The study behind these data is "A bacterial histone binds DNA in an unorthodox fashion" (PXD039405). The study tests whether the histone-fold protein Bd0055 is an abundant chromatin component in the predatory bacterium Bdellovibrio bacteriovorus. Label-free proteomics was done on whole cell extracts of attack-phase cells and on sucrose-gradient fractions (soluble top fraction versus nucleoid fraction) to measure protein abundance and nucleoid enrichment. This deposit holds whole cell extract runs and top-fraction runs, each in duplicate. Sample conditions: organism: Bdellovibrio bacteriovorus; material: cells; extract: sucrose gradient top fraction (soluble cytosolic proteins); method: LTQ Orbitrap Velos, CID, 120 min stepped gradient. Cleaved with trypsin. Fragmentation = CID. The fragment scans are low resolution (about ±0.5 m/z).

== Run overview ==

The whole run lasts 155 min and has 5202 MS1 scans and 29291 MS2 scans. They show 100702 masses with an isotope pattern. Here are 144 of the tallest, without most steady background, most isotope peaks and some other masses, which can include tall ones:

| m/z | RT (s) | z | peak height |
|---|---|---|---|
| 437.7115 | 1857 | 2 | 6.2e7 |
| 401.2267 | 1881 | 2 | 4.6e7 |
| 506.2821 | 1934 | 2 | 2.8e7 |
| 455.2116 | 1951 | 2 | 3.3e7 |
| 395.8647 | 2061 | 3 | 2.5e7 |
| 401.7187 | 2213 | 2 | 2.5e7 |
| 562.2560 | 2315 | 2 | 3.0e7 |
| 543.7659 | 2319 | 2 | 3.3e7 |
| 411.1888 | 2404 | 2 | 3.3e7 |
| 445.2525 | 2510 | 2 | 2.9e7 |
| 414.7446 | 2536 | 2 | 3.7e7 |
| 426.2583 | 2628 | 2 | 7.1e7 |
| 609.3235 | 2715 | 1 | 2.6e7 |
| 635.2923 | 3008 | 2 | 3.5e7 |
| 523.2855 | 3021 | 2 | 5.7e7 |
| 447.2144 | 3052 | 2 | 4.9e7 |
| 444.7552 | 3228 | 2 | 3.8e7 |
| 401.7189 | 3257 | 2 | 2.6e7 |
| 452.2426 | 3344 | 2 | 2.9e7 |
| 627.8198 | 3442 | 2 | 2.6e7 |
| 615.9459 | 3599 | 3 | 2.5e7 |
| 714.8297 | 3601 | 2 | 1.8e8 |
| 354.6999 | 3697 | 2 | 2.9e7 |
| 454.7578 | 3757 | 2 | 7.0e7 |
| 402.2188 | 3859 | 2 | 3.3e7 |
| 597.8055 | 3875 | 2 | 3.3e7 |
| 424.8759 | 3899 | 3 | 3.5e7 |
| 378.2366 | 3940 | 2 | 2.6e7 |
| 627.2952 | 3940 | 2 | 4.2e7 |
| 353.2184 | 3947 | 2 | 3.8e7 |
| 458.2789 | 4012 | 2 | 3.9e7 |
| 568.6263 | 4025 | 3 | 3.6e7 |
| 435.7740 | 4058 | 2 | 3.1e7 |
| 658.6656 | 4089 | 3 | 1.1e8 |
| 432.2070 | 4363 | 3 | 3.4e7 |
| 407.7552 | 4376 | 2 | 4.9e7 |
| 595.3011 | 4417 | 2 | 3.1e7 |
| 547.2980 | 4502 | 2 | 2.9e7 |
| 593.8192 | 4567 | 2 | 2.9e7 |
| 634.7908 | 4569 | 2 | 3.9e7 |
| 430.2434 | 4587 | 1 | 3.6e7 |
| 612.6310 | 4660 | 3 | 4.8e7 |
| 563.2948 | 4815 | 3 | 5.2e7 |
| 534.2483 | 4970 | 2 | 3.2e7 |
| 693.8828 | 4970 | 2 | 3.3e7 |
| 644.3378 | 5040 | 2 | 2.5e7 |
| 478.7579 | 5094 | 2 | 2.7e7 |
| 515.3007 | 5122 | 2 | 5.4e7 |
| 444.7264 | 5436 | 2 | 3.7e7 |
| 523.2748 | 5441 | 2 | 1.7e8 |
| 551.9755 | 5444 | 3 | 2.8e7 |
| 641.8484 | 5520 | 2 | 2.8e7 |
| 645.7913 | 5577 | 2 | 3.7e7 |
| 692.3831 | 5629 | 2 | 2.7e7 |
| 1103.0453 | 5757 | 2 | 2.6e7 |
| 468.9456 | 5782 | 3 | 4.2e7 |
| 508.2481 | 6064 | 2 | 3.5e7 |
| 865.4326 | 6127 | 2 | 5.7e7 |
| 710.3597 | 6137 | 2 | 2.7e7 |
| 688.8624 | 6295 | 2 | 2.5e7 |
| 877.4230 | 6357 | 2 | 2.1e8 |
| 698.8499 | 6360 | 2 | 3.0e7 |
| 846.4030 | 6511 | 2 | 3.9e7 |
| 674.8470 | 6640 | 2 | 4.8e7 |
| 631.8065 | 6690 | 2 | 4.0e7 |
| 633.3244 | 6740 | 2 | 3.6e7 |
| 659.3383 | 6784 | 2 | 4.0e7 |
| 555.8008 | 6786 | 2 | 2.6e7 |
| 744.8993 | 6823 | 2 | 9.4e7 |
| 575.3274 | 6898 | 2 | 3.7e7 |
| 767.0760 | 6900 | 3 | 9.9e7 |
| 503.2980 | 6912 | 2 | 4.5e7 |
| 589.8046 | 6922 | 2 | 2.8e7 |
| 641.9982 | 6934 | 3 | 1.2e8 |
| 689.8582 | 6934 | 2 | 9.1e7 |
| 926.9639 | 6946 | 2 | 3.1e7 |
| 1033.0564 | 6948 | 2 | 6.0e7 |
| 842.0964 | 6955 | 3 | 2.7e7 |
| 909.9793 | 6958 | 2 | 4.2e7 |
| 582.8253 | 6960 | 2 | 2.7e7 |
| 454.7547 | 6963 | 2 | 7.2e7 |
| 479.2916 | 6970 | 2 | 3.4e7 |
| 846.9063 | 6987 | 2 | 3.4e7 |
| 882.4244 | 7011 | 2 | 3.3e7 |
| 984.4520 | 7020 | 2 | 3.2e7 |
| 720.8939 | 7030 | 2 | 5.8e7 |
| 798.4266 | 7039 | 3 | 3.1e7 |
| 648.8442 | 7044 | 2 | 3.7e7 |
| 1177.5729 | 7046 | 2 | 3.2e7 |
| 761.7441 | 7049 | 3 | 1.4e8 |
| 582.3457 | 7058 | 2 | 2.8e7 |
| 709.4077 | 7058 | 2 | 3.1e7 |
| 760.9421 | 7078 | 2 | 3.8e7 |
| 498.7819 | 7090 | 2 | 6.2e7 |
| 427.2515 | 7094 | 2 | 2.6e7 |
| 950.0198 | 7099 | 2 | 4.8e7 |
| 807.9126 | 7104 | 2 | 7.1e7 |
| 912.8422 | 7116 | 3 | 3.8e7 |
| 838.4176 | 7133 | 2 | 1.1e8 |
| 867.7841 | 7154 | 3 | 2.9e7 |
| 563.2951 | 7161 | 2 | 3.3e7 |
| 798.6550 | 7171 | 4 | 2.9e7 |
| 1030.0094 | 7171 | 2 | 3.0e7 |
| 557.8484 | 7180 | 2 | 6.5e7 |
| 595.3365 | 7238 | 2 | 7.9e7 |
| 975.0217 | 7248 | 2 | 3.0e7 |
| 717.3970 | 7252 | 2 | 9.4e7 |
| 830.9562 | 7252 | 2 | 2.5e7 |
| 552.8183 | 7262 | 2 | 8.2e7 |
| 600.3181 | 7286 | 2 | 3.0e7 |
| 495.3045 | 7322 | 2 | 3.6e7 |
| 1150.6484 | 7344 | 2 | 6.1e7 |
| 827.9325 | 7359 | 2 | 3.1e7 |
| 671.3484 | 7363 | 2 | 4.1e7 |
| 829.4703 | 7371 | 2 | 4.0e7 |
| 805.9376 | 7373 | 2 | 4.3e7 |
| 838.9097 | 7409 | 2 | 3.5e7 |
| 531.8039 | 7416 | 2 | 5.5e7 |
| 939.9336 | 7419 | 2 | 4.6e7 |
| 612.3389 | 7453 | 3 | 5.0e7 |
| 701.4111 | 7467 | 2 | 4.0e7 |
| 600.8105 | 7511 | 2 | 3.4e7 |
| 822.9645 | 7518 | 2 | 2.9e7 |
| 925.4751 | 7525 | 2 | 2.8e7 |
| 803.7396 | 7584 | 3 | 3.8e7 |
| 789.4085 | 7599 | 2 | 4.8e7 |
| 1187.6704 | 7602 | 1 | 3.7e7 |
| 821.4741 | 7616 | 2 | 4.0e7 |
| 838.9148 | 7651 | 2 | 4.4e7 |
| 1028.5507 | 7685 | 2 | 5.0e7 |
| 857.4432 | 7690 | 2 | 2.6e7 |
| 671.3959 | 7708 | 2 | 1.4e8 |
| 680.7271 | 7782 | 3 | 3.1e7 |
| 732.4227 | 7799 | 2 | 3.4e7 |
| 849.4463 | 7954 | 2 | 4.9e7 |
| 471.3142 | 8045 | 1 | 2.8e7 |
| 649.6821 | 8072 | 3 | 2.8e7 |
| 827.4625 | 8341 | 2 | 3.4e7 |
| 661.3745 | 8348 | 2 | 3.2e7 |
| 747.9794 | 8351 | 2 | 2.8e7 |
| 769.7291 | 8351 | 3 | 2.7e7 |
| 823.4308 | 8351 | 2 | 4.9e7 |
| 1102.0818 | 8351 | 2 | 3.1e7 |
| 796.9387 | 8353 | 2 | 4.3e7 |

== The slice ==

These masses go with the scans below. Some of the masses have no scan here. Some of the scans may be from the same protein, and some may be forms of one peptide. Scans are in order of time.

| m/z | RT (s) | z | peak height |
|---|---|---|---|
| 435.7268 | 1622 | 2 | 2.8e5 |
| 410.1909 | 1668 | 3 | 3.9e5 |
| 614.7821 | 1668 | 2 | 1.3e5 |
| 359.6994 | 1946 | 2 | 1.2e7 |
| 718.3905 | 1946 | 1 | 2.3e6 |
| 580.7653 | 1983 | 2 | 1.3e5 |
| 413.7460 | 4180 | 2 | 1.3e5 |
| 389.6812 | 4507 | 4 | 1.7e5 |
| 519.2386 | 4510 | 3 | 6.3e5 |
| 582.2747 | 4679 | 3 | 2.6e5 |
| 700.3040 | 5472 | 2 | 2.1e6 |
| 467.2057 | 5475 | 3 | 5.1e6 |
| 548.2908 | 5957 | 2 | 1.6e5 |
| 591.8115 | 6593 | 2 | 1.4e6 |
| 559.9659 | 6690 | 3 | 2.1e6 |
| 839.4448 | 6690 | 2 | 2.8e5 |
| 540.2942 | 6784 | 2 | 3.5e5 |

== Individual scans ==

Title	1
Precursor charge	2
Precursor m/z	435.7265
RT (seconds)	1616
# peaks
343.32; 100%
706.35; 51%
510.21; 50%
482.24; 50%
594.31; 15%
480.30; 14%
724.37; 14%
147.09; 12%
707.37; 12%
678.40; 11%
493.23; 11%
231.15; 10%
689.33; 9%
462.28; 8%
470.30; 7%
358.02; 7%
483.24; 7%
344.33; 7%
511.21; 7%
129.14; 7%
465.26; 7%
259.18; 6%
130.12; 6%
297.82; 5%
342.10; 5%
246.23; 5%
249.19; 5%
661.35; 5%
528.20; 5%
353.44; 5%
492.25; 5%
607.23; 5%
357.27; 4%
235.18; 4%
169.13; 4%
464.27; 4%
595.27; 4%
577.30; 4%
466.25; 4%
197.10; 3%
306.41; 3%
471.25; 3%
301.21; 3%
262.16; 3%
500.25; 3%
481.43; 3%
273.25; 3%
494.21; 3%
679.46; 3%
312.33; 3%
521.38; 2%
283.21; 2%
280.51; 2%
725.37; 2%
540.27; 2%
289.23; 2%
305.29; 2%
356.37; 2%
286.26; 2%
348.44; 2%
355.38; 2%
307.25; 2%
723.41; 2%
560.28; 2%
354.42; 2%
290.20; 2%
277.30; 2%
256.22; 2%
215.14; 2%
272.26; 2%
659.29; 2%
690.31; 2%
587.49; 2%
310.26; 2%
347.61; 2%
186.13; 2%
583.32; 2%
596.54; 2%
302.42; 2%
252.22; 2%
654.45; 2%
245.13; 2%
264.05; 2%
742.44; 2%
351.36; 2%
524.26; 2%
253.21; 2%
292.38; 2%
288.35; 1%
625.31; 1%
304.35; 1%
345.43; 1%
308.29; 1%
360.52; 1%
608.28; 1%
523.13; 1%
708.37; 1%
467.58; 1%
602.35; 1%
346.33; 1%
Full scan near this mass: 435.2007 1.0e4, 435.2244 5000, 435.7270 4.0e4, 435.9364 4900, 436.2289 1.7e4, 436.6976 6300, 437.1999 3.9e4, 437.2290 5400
Assignments: 147.09 [y1], 246.23 [y2], 343.32 [y3], 480.30 [y4], 594.31 [y5], 528.20 [b4], 724.37 [b6], 129.14 [y1-H2O], 577.30 [y5-NH3], 259.18 [b2-H2O], 510.21 [b4-H2O], 607.23 [b5-H2O], 706.35 [b6-H2O], 249.19 [a2], 500.25 [a4], 481.43 [y4 isotope], 595.27 [y5 isotope], 725.37 [b6 isotope]
Possible identities:
  EFNHPVK [99%]

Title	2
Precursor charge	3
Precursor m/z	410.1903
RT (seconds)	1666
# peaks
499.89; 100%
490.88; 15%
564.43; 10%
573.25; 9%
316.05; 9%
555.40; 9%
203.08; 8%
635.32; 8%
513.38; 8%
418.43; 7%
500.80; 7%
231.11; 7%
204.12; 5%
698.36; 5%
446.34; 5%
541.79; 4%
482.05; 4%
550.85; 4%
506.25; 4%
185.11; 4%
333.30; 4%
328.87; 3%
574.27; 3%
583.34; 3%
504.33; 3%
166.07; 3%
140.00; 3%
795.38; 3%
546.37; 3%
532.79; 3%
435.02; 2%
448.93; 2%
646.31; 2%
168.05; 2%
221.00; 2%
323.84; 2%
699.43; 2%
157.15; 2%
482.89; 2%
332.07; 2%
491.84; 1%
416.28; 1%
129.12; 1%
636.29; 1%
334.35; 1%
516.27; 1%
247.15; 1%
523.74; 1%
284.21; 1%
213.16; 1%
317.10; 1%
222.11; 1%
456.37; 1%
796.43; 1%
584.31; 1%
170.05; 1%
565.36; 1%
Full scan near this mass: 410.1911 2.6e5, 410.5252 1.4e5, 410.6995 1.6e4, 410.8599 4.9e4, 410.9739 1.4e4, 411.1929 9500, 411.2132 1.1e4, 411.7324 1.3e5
Assignments: 333.30 [y3], 446.34 [y4], 583.34 [y5], 698.36 [y6], 418.43 [y7²⁺], 499.89 [y8²⁺], 564.43 [y9²⁺], 231.11 [b2], 646.31 [b5], 448.93 [b7²⁺], 513.38 [b8²⁺], 541.79 [b9²⁺], 490.88 [y8-H2O²⁺], 555.40 [y9-H2O²⁺], 504.33 [b8-H2O²⁺], 532.79 [b9-H2O²⁺], 203.08 [a2], 584.31 [y5 isotope], 699.43 [y6 isotope]
Possible identities:
  TEYHDHLEGK [99%]

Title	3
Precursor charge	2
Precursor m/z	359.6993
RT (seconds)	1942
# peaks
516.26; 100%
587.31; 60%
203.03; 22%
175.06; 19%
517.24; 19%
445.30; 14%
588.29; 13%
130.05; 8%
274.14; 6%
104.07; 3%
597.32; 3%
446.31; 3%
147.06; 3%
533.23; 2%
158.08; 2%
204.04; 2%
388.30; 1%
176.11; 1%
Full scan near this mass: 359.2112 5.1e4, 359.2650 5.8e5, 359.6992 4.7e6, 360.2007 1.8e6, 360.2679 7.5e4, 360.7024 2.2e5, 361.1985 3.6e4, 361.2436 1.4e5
Assignments: 147.06 [y1], 445.30 [y5], 516.26 [y6], 587.31 [y7], 203.03 [b2], 274.14 [b3], 130.05 [y1-NH3], 175.06 [a2], 446.31 [y5 isotope], 517.24 [y6 isotope], 588.29 [y7 isotope]
Possible identities:
  MAAGAGIK [99%]

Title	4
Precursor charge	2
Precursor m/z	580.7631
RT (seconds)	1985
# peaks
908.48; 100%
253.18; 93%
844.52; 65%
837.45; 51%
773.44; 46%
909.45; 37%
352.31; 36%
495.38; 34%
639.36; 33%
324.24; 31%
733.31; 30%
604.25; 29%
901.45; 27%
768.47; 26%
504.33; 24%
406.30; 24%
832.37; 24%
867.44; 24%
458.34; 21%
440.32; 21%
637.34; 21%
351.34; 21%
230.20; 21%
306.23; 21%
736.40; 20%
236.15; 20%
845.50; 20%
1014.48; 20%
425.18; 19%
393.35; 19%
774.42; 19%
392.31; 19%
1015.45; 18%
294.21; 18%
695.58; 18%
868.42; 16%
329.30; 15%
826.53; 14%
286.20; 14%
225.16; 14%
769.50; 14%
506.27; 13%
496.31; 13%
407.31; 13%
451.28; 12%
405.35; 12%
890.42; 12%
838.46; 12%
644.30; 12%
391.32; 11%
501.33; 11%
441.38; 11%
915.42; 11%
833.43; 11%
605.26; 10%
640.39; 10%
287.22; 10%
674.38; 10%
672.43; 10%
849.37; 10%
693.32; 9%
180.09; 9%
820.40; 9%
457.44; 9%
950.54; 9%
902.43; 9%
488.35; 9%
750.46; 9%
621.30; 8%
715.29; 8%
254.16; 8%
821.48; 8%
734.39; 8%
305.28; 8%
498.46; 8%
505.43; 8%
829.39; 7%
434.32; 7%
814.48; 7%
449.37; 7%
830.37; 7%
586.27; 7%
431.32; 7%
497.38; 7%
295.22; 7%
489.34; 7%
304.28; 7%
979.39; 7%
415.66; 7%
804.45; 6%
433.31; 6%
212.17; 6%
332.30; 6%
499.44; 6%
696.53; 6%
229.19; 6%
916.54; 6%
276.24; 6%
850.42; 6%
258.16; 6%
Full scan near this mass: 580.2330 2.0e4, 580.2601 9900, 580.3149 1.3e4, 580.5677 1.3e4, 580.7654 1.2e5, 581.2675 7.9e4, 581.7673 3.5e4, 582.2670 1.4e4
Assignments: no ion series assigned
Possible identities: no reliable match

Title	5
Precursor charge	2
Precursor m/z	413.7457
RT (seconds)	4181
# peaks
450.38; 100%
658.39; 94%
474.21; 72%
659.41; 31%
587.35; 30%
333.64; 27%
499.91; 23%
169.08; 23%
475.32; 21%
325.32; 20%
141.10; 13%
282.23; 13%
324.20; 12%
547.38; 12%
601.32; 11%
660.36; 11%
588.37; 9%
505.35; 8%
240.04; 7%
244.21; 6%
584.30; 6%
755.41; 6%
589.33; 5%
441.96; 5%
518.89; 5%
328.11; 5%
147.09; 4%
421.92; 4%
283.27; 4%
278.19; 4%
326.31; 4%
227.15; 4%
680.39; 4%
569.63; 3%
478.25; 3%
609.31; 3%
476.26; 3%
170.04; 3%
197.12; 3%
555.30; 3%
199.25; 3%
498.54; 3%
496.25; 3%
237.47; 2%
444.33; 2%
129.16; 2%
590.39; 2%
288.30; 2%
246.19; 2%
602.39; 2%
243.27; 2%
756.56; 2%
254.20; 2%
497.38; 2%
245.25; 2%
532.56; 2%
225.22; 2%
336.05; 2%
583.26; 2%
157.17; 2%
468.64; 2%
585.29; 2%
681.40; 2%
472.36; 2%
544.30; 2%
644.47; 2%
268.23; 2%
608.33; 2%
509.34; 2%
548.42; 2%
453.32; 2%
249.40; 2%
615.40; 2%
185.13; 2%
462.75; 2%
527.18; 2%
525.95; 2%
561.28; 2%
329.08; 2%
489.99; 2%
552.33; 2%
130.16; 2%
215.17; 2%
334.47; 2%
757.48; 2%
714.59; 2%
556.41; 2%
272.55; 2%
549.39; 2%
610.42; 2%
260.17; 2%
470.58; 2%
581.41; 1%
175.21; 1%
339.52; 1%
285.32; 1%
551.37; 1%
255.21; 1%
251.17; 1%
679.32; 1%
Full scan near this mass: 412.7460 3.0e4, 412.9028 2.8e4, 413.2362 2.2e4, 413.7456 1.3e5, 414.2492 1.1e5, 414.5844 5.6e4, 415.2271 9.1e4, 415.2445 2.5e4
Assignments: 147.09 [y1], 278.19 [y2], 474.21 [y4], 587.35 [y5], 658.39 [y6], 755.41 [y7], 169.08 [b2], 240.04 [b3], 450.38 [b5], 680.39 [b7], 129.16 [y1-H2O], 141.10 [a2], 475.32 [y4 isotope], 588.37 [y5 isotope], 659.41 [y6 isotope], 681.40 [b7 isotope], 756.56 [y7 isotope]
Possible identities:
  APAIPVMK [99%]

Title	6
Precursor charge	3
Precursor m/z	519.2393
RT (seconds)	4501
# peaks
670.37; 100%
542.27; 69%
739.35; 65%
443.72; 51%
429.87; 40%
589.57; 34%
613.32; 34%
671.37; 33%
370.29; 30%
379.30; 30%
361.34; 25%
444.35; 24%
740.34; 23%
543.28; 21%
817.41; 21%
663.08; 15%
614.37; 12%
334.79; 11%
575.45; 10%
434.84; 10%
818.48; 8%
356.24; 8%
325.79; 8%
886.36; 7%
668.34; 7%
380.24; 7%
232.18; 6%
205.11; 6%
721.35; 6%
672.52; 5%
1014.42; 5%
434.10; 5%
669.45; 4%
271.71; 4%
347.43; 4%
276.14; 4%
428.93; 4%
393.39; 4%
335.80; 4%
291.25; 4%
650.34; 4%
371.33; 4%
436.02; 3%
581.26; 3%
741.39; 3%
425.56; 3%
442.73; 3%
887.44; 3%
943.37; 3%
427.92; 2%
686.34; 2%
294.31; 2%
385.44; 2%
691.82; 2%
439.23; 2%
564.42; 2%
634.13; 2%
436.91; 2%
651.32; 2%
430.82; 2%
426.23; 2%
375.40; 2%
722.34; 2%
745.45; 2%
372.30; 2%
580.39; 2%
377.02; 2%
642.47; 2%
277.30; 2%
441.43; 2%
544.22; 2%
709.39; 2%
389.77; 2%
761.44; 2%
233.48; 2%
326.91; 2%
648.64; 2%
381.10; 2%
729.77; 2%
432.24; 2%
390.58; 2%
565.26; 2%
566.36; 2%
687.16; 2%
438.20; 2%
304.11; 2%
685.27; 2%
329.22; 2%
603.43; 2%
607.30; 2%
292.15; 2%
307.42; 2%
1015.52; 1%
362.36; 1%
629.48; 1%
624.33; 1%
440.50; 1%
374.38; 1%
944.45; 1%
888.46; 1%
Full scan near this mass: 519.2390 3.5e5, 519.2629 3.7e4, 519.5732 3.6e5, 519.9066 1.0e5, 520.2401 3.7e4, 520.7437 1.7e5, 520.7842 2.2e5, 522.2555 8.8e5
Assignments: 232.18 [y2], 379.30 [y3], 542.27 [y4], 271.71 [y4²⁺], 613.32 [y5], 670.37 [y6], 817.41 [y7], 294.31 [b2], 581.26 [b5], 668.34 [b6], 334.79 [b6²⁺], 739.35 [b7], 370.29 [b7²⁺], 886.36 [b8], 443.72 [b8²⁺], 943.37 [b9], 1014.42 [b10], 589.57 [b11²⁺], 663.08 [b12²⁺], 276.14 [b2-H2O], 650.34 [b6-H2O], 325.79 [b6-H2O²⁺], 721.35 [b7-H2O], 361.34 [b7-H2O²⁺], 434.84 [b8-H2O²⁺], 380.24 [y3 isotope], 543.28 [y4 isotope], 614.37 [y5 isotope], 671.37 [y6 isotope], 740.34 [b7 isotope], 818.48 [y7 isotope], 887.44 [b8 isotope], 944.45 [b9 isotope], 1015.52 [b10 isotope]
Possible identities:
  RHGDDSAFGAYFGR [99%]

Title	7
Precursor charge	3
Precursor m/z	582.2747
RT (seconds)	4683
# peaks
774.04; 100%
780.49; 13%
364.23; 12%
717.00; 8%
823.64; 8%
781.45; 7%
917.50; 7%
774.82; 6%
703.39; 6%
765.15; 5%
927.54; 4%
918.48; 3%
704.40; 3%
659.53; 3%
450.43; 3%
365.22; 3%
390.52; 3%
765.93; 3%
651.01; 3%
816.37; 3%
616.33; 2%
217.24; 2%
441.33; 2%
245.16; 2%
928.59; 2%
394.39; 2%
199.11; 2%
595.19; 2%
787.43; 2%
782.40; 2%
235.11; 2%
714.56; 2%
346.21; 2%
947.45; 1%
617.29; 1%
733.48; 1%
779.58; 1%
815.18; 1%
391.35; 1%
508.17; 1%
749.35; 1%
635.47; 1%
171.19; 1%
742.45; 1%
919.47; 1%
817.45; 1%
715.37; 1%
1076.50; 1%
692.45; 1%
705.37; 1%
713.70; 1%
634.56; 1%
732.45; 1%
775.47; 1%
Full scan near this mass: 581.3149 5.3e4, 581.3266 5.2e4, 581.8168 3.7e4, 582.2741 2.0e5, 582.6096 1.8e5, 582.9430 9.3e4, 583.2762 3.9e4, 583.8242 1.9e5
Assignments: 659.53 [y10²⁺], 717.00 [y11²⁺], 774.04 [y12²⁺], 823.64 [y13²⁺], 780.49 [b7-H2O], 781.45 [b7-H2O isotope]
Possible identities:
  VVNDQIEC(cam)PYHGWK [99%]

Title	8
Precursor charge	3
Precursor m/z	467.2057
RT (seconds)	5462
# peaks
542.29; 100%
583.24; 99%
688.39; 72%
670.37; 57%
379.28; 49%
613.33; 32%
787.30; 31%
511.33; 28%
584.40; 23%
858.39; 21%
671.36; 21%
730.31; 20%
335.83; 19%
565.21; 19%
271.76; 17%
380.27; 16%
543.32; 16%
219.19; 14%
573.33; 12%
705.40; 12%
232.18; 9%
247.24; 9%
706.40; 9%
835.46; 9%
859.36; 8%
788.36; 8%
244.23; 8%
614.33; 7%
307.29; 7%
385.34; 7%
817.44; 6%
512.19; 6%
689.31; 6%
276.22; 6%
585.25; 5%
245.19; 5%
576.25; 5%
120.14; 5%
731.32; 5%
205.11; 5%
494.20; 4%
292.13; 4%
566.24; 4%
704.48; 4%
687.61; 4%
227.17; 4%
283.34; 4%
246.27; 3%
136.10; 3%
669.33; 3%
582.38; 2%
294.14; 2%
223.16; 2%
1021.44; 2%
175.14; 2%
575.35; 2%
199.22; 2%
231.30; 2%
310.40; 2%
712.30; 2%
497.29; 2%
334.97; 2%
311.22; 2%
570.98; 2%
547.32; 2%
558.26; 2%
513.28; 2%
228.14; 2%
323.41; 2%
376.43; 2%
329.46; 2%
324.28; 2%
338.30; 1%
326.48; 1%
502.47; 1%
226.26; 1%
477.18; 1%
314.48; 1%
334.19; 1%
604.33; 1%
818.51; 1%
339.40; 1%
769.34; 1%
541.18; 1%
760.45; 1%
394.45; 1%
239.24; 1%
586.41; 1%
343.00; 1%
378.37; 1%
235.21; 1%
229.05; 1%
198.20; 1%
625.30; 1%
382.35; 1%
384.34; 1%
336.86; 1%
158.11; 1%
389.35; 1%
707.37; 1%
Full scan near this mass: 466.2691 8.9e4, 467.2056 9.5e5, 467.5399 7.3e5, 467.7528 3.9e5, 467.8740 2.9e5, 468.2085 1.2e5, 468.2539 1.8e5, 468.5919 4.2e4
Against scan 6, this peptide measures about 156.10 Da lighter. The peaks in common include that scan's y2, y3, y4, y4²⁺, y5, y6 and y7. Shifted by that mass, divided by the ion's charge: scan 6's b7 to 583.24 (b6 here), b8 to 730.31 (b7 here), b9 to 787.30 (b8 here), b10 to 858.39 (b9 here), b11²⁺ to 511.33 (b10²⁺ here).
Assignments: 175.14 [y1], 232.18 [y2], 379.28 [y3], 542.29 [y4], 271.76 [y4²⁺], 613.33 [y5], 307.29 [y5²⁺], 670.37 [y6], 335.83 [y6²⁺], 817.44 [y7], 583.24 [b6], 730.31 [b7], 787.30 [b8], 858.39 [b9], 1021.44 [b10], 511.33 [b10²⁺], 494.20 [b5-H2O], 565.21 [b6-H2O], 712.30 [b7-H2O], 120.14 [imm. F], 136.10 [imm. Y], 380.27 [y3 isotope], 543.32 [y4 isotope], 566.24 [b6-H2O isotope], 584.40 [b6 isotope], 614.33 [y5 isotope], 671.36 [y6 isotope], 731.32 [b7 isotope], 788.36 [b8 isotope], 818.51 [y7 isotope], 859.36 [b9 isotope]
Possible identities:
  HGDDSAFGAYFGR [99%]

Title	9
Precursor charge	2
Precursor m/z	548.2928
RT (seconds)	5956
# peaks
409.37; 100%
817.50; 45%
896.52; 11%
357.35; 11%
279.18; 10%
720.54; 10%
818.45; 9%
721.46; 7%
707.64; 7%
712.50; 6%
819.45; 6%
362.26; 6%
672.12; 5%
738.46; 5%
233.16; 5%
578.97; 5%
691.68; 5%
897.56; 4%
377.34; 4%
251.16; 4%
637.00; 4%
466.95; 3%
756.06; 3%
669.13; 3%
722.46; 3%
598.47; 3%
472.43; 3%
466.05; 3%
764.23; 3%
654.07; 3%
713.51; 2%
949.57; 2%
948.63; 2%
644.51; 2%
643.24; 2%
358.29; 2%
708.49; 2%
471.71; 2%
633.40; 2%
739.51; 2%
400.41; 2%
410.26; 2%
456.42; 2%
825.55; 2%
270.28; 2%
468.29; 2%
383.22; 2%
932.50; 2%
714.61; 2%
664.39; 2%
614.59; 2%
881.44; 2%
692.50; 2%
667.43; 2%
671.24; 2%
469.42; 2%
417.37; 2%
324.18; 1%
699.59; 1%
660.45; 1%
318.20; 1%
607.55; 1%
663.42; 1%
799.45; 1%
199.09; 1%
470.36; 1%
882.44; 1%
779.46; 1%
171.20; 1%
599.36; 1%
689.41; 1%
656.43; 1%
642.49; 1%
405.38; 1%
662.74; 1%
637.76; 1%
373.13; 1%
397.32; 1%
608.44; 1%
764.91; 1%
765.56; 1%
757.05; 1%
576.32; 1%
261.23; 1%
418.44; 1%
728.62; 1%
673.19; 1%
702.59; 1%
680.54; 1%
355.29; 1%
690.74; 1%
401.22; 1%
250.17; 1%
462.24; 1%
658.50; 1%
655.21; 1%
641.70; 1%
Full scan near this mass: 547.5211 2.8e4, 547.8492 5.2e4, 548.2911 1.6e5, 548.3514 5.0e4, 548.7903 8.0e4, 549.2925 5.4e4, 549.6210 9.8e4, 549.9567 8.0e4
Assignments: 633.40 [y5], 720.54 [y6], 817.50 [y7], 409.37 [y7²⁺], 466.95 [y8²⁺], 279.18 [b2], 949.57 [b8], 251.16 [a2]
Possible identities:
  YDPSLM(ox)LIK [99%]

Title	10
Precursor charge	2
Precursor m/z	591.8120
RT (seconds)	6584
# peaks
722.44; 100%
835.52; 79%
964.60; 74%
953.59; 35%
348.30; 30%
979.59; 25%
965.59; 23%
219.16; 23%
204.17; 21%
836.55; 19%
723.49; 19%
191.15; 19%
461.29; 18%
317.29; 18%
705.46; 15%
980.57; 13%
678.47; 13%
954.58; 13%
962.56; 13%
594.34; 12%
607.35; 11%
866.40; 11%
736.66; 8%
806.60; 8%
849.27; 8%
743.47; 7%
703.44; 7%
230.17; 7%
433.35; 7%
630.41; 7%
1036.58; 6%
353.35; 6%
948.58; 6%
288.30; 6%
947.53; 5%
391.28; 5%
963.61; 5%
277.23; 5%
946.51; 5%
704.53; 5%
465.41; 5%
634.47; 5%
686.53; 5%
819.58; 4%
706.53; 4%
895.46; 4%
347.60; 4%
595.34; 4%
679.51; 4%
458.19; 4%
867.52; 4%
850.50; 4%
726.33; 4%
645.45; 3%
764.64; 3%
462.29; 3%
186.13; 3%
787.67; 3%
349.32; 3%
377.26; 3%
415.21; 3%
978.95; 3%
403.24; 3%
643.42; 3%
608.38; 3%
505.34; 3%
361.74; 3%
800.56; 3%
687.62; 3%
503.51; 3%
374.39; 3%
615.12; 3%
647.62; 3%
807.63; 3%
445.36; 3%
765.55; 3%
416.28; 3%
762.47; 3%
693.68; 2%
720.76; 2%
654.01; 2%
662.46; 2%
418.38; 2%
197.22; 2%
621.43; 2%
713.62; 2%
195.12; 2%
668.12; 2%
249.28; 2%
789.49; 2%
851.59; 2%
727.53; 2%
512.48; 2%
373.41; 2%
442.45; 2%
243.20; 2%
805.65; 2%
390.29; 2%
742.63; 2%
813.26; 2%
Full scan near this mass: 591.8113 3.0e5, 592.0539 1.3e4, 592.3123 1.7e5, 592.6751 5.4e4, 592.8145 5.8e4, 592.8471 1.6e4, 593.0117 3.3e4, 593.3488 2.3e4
Assignments: 204.17 [y2], 317.29 [y3], 594.34 [y5], 722.44 [y6], 835.52 [y7], 964.60 [y8], 219.16 [b2], 348.30 [b3], 461.29 [b4], 703.44 [b6], 866.40 [b7], 979.59 [b8], 1036.58 [b9], 186.13 [y2-H2O], 705.46 [y6-NH3], 946.51 [y8-H2O], 947.53 [y8-NH3], 962.56 [b8-NH3], 191.15 [a2], 433.35 [a4], 595.34 [y5 isotope], 706.53 [y6-NH3 isotope], 723.49 [y6 isotope], 836.55 [y7 isotope], 867.52 [b7 isotope], 963.61 [b8-NH3 isotope], 965.59 [y8 isotope], 980.57 [b8 isotope]
Possible identities:
  AFEIQNYIGK [99%]

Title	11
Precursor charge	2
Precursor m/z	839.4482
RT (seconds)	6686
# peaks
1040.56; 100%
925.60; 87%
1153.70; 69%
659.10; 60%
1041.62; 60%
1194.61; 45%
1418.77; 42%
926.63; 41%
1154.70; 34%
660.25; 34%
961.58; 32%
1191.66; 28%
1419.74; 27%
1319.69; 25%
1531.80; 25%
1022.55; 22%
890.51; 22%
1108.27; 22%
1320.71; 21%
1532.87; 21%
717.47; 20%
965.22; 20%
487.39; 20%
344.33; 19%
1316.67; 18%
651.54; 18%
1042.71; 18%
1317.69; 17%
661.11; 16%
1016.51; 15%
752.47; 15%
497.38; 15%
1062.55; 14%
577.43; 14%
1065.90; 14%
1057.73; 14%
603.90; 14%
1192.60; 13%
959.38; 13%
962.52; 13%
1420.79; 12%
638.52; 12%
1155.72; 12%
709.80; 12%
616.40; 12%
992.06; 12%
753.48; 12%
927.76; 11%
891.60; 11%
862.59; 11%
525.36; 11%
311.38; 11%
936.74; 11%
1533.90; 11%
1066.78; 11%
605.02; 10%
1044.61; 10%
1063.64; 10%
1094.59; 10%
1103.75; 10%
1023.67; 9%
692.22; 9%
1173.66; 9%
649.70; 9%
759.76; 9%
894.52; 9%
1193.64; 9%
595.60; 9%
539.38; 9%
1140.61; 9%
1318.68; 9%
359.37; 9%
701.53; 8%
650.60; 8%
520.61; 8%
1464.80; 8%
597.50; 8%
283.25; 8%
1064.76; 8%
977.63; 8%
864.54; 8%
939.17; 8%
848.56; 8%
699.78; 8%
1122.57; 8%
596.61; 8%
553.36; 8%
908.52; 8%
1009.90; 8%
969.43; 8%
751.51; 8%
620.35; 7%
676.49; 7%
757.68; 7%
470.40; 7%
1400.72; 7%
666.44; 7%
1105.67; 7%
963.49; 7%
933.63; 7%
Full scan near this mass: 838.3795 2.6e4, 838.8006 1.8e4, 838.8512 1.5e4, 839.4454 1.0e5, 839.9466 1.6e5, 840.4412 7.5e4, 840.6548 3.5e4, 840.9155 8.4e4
Assignments: 359.37 [y3], 487.39 [y4], 616.40 [y5], 717.47 [y6], 925.60 [y8], 1040.56 [y9], 1153.70 [y10], 577.43 [y10²⁺], 1316.67 [y11], 659.10 [y11²⁺], 525.36 [b4], 638.52 [b5], 753.48 [b6], 890.51 [b7], 961.58 [b8], 1062.55 [b9], 1191.66 [b10], 1319.69 [b11], 1418.77 [b12], 1531.80 [b13], 470.40 [y4-NH3], 908.52 [y8-NH3], 1022.55 [y9-H2O], 344.33 [b3-H2O], 620.35 [b5-H2O], 1044.61 [b9-H2O], 1173.66 [b10-H2O], 1400.72 [b12-H2O], 497.38 [a4], 933.63 [a8], 891.60 [b7 isotope], 926.63 [y8 isotope], 962.52 [b8 isotope], 1023.67 [y9-H2O isotope], 1041.62 [y9 isotope], 1063.64 [b9 isotope], 1154.70 [y10 isotope], 1192.60 [b10 isotope], 1317.69 [y11 isotope], 1320.71 [b11 isotope], 1419.74 [b12 isotope], 1532.87 [b13 isotope]
Possible identities:
  LTFYLDHATEQVLK [99%]

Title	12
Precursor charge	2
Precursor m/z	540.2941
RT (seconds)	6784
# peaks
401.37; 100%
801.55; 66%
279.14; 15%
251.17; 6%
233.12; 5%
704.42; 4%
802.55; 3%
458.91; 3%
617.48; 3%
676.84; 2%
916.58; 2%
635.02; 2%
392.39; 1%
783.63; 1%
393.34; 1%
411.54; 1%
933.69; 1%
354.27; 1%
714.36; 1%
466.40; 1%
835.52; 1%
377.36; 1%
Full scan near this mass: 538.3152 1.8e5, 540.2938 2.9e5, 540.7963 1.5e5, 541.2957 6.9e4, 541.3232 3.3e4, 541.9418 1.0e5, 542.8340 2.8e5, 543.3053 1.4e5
Against scan 9, the neutral mass is about 16.00 Da lighter. Shared peaks include scan 9's b2. Moved by the same mass, divided by the ion's charge: scan 9's y5 to 617.48, y6 to 704.42, y7 to 801.55, y7²⁺ to 401.37, y8²⁺ to 458.91.
Assignments: 617.48 [y5], 704.42 [y6], 801.55 [y7], 401.37 [y7²⁺], 916.58 [y8], 458.91 [y8²⁺], 279.14 [b2], 251.17 [a2]
Possible identities:
  YDPSLMLIK [99%]

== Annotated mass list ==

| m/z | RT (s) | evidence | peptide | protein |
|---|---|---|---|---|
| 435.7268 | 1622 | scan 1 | EFNHPVK | cbaB |
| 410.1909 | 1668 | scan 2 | TEYHDHLEGK | cbaB |
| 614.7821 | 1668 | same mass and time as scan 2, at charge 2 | TEYHDHLEGK | cbaB |
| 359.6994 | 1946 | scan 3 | MAAGAGIK | Major outer membrane protein (Q6MQN4) |
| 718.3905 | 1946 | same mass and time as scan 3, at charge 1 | MAAGAGIK | Major outer membrane protein (Q6MQN4) |
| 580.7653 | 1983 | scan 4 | unknown | - |
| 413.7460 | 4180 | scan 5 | APAIPVMK | cbaB |
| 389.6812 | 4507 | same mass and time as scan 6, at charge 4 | RHGDDSAFGAYFGR | Major outer membrane protein (Q6MQN4) |
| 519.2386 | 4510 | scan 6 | RHGDDSAFGAYFGR | Major outer membrane protein (Q6MQN4) |
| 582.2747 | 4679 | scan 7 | VVNDQIEC(cam)PYHGWK | cbaB |
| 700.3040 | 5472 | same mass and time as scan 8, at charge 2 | HGDDSAFGAYFGR | Major outer membrane protein (Q6MQN4) |
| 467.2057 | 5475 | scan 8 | HGDDSAFGAYFGR | Major outer membrane protein (Q6MQN4) |
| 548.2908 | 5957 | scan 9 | YDPSLM(ox)LIK | cbaB |
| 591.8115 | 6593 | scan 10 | AFEIQNYIGK | rbfA |
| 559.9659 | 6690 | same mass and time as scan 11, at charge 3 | LTFYLDHATEQVLK | rbfA |
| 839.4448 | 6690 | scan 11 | LTFYLDHATEQVLK | rbfA |
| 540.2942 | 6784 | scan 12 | YDPSLMLIK | cbaB |

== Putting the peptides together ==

- Scans 1, 2, 5, 7, 9 and 12: 5 peptides of Oxidase-related protein (cbaB, Q6MI75). These scans cover residues 63-76, 128-135, 299-307, 321-330 and 332-338 of its 346 residues.
- Scans 3, 6 and 8: 3 peptides of Major outer membrane protein (Bd0427, Q6MQN4). These scans cover residues 75-88 and 313-320 of its 353 residues.
- Scans 10 and 11: 2 peptides of Ribosome-binding factor A (rbfA, Q6MMS5). These scans cover residues 75-84 and 94-107 of its 134 residues.